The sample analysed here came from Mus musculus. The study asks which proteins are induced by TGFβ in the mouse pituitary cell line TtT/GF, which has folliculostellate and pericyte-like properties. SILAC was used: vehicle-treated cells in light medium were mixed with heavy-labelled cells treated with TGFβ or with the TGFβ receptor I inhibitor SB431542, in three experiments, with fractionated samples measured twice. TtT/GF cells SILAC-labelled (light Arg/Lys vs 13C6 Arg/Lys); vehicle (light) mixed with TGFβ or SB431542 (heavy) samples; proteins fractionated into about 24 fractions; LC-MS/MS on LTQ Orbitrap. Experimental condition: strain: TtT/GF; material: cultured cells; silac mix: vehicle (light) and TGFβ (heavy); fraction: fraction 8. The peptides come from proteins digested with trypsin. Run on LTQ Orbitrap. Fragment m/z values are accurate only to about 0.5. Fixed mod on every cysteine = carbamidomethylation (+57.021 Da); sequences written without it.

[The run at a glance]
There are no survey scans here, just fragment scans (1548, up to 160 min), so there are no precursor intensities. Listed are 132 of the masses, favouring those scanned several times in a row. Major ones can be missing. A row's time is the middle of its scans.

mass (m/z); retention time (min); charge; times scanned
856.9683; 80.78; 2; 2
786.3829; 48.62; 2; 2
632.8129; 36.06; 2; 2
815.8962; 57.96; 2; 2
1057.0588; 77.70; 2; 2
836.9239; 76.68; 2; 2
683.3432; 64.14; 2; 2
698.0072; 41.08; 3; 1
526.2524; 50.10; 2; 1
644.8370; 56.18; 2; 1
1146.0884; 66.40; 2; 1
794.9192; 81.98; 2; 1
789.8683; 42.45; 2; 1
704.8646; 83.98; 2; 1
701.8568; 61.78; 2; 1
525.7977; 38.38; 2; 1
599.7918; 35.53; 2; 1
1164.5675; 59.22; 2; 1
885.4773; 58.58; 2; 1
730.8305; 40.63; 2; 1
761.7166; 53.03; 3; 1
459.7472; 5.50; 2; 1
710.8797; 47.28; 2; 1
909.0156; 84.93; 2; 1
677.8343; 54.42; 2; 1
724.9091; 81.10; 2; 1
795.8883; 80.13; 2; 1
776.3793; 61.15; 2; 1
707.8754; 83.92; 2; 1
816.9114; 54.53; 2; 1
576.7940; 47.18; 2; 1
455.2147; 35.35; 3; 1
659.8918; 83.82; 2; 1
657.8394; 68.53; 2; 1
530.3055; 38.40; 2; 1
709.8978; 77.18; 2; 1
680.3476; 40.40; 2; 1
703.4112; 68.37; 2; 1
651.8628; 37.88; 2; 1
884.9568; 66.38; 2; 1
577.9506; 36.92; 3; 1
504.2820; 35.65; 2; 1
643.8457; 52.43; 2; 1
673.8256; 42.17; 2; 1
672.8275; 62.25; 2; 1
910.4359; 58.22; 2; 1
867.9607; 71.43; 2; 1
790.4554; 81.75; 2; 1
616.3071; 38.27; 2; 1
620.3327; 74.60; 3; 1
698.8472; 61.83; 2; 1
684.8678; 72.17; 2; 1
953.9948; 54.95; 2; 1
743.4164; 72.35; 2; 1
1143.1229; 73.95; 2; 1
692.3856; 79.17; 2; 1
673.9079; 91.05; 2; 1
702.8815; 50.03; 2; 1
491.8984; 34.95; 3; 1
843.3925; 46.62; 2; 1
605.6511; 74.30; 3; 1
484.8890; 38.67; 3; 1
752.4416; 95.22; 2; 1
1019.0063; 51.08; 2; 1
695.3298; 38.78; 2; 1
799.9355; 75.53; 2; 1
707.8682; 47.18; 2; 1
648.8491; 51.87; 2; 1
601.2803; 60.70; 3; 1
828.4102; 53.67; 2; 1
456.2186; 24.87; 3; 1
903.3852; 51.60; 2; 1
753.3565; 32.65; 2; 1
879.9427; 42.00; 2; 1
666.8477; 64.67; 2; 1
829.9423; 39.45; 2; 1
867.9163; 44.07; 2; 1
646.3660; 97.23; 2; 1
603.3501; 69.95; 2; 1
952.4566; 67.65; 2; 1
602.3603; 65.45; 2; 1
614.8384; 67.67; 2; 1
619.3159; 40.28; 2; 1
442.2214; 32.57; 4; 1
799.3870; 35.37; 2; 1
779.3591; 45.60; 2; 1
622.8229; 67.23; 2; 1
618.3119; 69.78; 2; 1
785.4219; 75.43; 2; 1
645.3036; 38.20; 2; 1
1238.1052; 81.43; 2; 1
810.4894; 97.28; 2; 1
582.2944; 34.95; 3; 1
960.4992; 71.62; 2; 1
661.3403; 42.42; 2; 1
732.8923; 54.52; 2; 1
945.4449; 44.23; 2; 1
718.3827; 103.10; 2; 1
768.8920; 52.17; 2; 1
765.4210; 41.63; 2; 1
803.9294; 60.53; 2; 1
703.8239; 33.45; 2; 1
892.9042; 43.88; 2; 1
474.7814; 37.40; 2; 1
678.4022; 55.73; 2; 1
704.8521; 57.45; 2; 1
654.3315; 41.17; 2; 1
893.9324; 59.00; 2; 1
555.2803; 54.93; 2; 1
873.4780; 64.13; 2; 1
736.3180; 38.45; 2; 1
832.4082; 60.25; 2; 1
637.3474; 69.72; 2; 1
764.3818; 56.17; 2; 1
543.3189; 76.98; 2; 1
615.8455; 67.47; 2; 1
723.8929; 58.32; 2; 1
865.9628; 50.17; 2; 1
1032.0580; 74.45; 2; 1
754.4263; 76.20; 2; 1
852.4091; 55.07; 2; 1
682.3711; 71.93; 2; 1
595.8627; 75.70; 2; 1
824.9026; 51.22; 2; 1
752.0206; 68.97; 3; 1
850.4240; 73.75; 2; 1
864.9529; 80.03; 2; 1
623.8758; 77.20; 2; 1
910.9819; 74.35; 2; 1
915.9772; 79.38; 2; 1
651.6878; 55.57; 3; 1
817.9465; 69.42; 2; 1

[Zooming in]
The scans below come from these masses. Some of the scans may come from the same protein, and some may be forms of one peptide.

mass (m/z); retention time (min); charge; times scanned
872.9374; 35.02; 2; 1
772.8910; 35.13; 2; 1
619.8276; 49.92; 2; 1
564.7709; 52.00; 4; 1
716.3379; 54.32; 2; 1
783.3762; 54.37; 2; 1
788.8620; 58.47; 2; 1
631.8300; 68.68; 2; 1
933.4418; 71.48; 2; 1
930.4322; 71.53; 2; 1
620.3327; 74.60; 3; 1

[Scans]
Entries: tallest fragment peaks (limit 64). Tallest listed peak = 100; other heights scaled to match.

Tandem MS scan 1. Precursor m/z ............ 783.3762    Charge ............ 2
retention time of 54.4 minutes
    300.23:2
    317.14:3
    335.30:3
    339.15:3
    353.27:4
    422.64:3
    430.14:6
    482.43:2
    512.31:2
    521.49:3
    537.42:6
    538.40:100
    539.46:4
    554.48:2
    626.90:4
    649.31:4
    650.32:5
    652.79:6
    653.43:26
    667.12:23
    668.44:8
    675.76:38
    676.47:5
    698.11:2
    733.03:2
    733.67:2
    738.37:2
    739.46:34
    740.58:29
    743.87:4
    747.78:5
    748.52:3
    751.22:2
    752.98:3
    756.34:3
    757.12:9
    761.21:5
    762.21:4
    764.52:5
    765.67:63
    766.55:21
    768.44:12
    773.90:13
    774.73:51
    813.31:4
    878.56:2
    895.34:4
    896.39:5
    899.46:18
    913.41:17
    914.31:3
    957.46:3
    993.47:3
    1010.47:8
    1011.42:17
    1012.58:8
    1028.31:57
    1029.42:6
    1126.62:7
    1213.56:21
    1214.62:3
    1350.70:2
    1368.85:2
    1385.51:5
Proposed sequence: TNHSNIMDDPFIR[+6.0201]
Chance of being right: 0.99
Not ruled out: none
Assigned peaks: y4 (538.40), b9 (1028.31), prec-H2O^2+ (774.73), y11^2+ (675.76), y5 (653.43), y10 (1213.56), y7 (899.46), b9-NH3 (1011.42), b8 (913.41), y6 (768.44), b9-H2O (1010.47), y9 (1126.62), b9 M+1 (1029.42), b8-NH3 (896.39), b12 (1385.51), b6-NH3 (650.32), b8-H2O (895.34), b3 (353.27), y4 M+1 (539.46), b6-H2O (649.31), y10 M+1 (1214.62), b8 M+1 (914.31), b3-H2O (335.30), y11 (1350.70), y12^2+ (733.03)

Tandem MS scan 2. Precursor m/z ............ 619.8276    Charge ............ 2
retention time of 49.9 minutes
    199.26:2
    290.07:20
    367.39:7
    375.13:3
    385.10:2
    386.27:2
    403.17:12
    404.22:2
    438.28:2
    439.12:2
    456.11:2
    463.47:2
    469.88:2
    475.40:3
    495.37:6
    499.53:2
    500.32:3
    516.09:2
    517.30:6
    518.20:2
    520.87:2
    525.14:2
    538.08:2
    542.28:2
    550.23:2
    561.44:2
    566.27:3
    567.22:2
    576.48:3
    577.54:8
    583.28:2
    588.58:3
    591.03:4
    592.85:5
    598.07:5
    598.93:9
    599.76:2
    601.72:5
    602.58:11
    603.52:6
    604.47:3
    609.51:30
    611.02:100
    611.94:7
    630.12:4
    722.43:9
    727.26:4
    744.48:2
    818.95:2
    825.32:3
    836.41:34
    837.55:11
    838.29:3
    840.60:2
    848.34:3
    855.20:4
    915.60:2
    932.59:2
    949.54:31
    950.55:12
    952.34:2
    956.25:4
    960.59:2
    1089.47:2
Proposed sequence: CEININGATLK[+6.0201]
Chance of being right: 0.99
Not ruled out: none
Assigned peaks: prec-H2O^2+ (611.02), y8 (836.41), y9 (949.54), y6 (609.51), b2 (290.07), y9 M+1 (950.55), b3 (403.17), y8 M+1 (837.55), y7 (722.43), y3 (367.39), b4 (517.30), y5 (495.37), b5 (630.12), b6-NH3 (727.26), b4-NH3 (500.32), a3 (375.13), y9^2+ (475.40), b3-H2O (385.10), b4 M+1 (518.20), y9-NH3 (932.59), y4 (438.28), b3 M+1 (404.22)

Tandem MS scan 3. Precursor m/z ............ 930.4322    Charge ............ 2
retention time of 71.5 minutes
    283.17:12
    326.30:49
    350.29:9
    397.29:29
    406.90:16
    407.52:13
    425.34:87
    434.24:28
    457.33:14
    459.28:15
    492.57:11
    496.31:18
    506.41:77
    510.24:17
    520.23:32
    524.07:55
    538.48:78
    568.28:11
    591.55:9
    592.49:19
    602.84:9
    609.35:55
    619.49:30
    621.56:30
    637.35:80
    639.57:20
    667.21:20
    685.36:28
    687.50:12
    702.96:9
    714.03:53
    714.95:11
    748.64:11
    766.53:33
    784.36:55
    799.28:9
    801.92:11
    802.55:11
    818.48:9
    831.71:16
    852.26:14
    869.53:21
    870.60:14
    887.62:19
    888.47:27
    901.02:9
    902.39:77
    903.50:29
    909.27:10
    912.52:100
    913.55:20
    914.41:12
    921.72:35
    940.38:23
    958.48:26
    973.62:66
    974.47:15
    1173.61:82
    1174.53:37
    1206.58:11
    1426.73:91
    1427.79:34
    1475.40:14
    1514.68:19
Proposed sequence: CWSPGVTVAPEMCPIR
Chance of being right: 0.90
Not ruled out: none
Assigned peaks: y13 (1426.73), y10 (1173.61), y7 (902.39), y8 (973.62), y13^2+ (714.03), y10 M+1 (1174.53), prec-H2O^2+ (921.72), y13 M+1 (1427.79), y7 M+1 (903.50), b3 (434.24), b9 (958.48), b9-H2O (940.38), b8-H2O (869.53), b8 (887.62), y8 M+1 (974.47), b8-H2O M+1 (870.60), b6 (687.50)

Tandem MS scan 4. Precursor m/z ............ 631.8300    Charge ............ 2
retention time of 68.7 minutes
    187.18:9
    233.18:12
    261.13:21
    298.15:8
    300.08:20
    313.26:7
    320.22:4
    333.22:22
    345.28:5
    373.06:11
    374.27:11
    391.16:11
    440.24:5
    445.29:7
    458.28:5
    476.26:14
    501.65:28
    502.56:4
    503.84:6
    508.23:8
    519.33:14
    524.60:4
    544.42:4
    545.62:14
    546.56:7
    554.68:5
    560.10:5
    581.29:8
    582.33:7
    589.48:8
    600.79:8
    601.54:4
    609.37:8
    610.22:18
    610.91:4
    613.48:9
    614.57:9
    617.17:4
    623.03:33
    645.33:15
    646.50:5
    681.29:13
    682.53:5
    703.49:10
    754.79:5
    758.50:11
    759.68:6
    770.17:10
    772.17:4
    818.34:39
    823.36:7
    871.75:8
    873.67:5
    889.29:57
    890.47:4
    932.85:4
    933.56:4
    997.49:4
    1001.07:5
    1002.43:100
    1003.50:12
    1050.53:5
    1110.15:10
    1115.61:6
Proposed sequence: FLLADNLYCK[+6.0201]
Chance of being right: 0.99
Not ruled out: none
Assigned peaks: y8 (1002.43), y7 (889.29), y6 (818.34), prec-H2O^2+ (623.03), y8^2+ (501.65), b2 (261.13), y3 (476.26), a2 (233.18), y8 M+1 (1003.50), y5 (703.49), y2 (313.26), b4 (445.29), y9 (1115.61), y3-H2O (458.28), b5 (560.10), b8-NH3 (933.56), y7 M+1 (890.47)

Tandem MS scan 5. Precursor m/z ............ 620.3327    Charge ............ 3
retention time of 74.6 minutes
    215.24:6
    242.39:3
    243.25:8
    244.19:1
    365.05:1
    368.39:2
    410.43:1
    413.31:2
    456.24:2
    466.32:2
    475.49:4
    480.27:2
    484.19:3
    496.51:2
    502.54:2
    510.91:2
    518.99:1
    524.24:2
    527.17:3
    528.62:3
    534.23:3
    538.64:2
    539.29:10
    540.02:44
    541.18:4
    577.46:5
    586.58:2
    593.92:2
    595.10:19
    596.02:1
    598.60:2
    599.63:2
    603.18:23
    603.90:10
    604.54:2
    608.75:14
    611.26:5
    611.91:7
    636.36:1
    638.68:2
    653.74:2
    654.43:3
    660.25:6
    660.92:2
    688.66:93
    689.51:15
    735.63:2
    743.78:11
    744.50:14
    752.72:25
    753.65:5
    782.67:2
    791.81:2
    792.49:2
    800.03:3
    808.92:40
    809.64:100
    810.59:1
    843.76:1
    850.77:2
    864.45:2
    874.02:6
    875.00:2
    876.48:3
Proposed sequence: LELQGIQGAVDHAAAFGR[+6.0201]
Chance of being right: 0.99
Not ruled out: none
Assigned peaks: y14^2+ (688.66), y16^3+ (540.02), y16^2+ (808.92), y15^2+ (752.72), y12^2+ (603.18), y15-NH3^2+ or y15-H2O^2+ (743.78), y11^2+ (539.29), y5 (527.17), b4 (484.19), b6 (654.43)

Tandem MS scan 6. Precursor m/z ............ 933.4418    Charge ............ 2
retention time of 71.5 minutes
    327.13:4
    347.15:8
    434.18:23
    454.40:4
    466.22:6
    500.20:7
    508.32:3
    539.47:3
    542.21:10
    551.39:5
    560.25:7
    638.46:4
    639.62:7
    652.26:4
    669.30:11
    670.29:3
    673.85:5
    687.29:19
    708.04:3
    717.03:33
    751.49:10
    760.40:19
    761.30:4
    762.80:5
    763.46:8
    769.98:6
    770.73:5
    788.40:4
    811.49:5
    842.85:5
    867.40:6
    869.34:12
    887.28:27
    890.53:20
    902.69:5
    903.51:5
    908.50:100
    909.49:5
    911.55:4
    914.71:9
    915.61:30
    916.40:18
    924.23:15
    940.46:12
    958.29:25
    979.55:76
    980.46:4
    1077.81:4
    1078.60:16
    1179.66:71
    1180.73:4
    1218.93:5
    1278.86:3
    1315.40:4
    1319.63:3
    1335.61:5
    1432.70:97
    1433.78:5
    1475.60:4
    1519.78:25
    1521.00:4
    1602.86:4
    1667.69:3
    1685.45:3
Compared with scan 3, this peptide measures about 6.02 Da heavier. Recurring here: scan 3's b3 and b6. Moved by the same mass, divided by the ion's charge: that scan's y7 to 908.50, y8 to 979.55, y10 to 1179.66, y13 to 1432.70, y13^2+ to 717.03.
Proposed sequence: CWSPGVTVAPEMCPIR[+6.0201]
Chance of being right: 0.99
Not ruled out: none
Assigned peaks: y7 (908.50), y13 (1432.70), y8 (979.55), y10 (1179.66), y13^2+ (717.03), y14 (1519.78), b3 (434.18), y7-H2O (890.53), b6 (687.29), a7 or y14^2+ (760.40), y9 (1078.60), prec-H2O^2+ (924.23), b9-H2O (940.46), b8-H2O (869.34), b6-H2O (669.30), y14-H2O^2+ (751.49), b2 (347.15), a5 (560.25), y6 (811.49), y12 (1335.61), y4 (551.39), y13 M+1 (1433.78), y7 M+1 (909.49), y8 M+1 (980.46), y10 M+1 (1180.73), b7 (788.40), b13 (1475.60), b15-H2O (1667.69)

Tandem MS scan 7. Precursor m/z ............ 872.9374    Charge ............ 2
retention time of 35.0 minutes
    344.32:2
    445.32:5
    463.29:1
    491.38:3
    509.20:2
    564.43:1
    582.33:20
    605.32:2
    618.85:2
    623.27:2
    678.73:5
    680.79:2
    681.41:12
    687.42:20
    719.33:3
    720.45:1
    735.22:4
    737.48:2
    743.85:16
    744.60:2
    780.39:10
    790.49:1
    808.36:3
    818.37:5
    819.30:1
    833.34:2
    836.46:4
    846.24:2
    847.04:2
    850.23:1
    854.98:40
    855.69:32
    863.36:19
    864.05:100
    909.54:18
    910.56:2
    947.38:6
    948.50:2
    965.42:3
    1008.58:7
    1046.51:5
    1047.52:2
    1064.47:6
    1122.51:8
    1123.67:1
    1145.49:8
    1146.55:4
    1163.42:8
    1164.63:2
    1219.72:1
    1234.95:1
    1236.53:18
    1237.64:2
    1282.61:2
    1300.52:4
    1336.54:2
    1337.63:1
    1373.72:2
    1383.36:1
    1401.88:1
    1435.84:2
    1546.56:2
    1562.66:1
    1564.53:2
Proposed sequence: EEIHNNVEVVHTYR[+6.0201]
Chance of being right: 0.99
Not ruled out: none
Assigned peaks: prec-H2O^2+ (864.05), y11^2+ (687.42), y4 (582.33), y7 (909.54), y10 (1236.53), y12^2+ (743.85), y5 (681.41), y6 (780.39), y9 (1122.51), b10 (1163.42), b10-H2O (1145.49), y8 (1008.58), b8-H2O (947.38), b9 (1064.47), b7-H2O (818.37), b9-H2O (1046.51), y3 (445.32), b7 (836.46), b11 (1300.52), b4-H2O (491.38), b6-H2O (719.33), b8 (965.42), y10 M+1 (1237.64), b5-H2O (605.32), b13-H2O (1546.56), y7 M+1 (910.56), b6-H2O M+1 (720.45), y9 M+1 (1123.67)

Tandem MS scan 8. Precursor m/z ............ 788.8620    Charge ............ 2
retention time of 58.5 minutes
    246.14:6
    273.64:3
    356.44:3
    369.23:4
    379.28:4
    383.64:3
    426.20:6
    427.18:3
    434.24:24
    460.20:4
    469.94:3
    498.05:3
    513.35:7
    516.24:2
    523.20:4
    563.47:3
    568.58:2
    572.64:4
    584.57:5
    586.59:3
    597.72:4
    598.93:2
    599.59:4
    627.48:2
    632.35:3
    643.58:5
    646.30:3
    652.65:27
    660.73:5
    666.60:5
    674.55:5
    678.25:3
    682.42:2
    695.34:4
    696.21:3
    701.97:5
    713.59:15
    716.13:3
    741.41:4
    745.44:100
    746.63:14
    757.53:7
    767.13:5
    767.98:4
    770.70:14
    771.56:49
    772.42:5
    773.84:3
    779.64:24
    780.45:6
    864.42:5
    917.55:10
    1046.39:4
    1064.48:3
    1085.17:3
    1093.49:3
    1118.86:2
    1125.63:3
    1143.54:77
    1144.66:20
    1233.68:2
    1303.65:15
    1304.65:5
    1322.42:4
Proposed sequence: CLCPEGFSLSSTGR[+6.0201]
Chance of being right: 0.99
Not ruled out: none
Assigned peaks: y11 (1143.54), y12^2+ (652.65), prec-H2O^2+ (779.64), b3 (434.24), y11 M+1 (1144.66), y12 (1303.65), y7 (713.59), y9 (917.55), y4 (426.20), a2 (246.14), b7 (864.42), y12 M+1 (1304.65), y11-H2O (1125.63), b9 (1064.48), a5 (632.35)

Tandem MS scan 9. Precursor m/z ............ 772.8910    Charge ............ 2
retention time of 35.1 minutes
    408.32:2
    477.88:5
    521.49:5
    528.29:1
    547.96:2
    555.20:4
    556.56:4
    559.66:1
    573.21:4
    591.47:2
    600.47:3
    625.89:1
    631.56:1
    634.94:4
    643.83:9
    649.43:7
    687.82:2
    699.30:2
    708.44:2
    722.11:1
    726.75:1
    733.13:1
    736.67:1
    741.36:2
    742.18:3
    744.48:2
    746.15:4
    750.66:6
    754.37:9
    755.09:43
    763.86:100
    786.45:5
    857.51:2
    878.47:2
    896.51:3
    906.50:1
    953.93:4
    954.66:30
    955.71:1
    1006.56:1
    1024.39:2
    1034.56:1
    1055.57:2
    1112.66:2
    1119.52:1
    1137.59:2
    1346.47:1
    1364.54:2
Proposed sequence: EESSGTPAHQLNLR[+6.0201]
Chance of being right: 0.99
Not ruled out: none
Assigned peaks: prec-H2O^2+ (763.86), y8 (954.66), y12^2+ (643.83), y5 (649.43), y6 (786.45), y8^2+ (477.88), y4 (521.49), b6-H2O (573.21), y12-H2O^2+ (634.94), y11^2+ (600.47), b9 (896.51), b10 (1024.39), y10 (1112.66), y3 (408.32), y13^2+ (708.44), y10-H2O^2+ (547.96), b9-H2O (878.47), b11 (1137.59), y8 M+1 (955.71)

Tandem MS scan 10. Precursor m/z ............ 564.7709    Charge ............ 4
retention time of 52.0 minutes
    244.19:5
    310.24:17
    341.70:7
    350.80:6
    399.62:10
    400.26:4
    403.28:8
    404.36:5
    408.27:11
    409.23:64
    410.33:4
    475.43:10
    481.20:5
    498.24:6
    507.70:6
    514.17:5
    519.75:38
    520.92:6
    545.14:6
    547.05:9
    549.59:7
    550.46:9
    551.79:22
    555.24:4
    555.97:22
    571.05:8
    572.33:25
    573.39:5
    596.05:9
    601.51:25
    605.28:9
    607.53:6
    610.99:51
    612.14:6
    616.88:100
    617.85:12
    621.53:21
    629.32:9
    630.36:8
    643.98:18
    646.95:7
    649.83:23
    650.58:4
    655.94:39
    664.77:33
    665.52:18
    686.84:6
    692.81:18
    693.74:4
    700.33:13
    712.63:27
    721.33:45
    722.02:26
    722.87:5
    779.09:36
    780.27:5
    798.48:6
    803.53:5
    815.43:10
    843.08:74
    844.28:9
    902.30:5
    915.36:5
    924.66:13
Proposed sequence: FQSSHHSTDITSLDQYVER[+6.0201]
Chance of being right: 0.99
Not ruled out: none
Assigned peaks: b16^3+ (616.88), b15^2+ (843.08), y3 (409.23), b13^2+ (721.33), b12-H2O^2+ (655.94), b14^3+ (519.75), b14^2+ (779.09), b12^2+ (664.77), y4 (572.33), b17^3+ (649.83), b11^2+ (621.53), b18^3+ (692.81), y2 (310.24), b16^2+ (924.66), y5 (700.33), y6^2+ (408.27), y6 (815.43), b10^2+ (571.05), y5^2+ (350.80), y4 M+1 (573.39), y4-NH3 (555.24), y3 M+1 (410.33)

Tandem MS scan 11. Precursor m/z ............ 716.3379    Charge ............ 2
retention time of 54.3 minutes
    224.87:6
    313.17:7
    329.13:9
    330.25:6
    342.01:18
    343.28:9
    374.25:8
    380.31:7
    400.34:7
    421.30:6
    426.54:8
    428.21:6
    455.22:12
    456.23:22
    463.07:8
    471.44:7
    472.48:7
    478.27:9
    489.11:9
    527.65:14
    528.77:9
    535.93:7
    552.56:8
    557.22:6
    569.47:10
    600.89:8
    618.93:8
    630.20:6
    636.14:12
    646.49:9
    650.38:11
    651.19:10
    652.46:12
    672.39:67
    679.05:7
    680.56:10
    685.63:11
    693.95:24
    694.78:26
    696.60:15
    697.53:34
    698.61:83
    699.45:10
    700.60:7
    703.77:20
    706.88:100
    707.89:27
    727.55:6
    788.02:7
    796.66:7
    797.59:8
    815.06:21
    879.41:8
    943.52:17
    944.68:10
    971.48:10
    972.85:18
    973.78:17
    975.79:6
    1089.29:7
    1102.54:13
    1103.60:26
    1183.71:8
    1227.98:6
Proposed sequence: CPACFVGTITGDK[+6.0201]
Chance of being right: 0.50
Not ruled out: none
Assigned peaks: prec-H2O^2+ (706.88), y7 (697.53), y10 (1103.60), y9 (943.52), b5 (636.14), y9 M+1 (944.68), b4 (489.11), b3 (329.13), y10^2+ (552.56), y8 (796.66), y9^2+ (472.48)

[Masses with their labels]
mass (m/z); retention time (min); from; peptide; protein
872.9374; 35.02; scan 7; EEIHNNVEVVHTYR[+6.0201]; Ndrg1
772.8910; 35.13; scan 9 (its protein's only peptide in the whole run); EESSGTPAHQLNLR[+6.0201]; Fermt2 (rests on one peptide)
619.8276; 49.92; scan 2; CEININGATLK[+6.0201]; Fbn1
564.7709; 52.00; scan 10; FQSSHHSTDITSLDQYVER[+6.0201]; Hsp90b1
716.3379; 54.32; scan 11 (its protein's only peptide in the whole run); CPACFVGTITGDK[+6.0201] (only a guess); Pfas, if the peptide is right (rests on one peptide)
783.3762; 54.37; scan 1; TNHSNIMDDPFIR[+6.0201]; Cops2
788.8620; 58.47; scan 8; CLCPEGFSLSSTGR[+6.0201]; Fbn1
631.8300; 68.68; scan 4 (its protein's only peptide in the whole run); FLLADNLYCK[+6.0201]; Vbp1 (rests on one peptide)
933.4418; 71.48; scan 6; CWSPGVTVAPEMCPIR[+6.0201]; Fbn1
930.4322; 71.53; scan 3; CWSPGVTVAPEMCPIR; Fbn1
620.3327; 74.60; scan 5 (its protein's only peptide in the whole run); LELQGIQGAVDHAAAFGR[+6.0201]; Glod4 (rests on one peptide)

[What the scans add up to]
- Scans 2, 3, 6 and 8: 3 peptides of Fibrillin-1 (Fbn1, Q61554). These scans cover residues 365-380, 864-874 and 2040-2053 of its 2873 residues.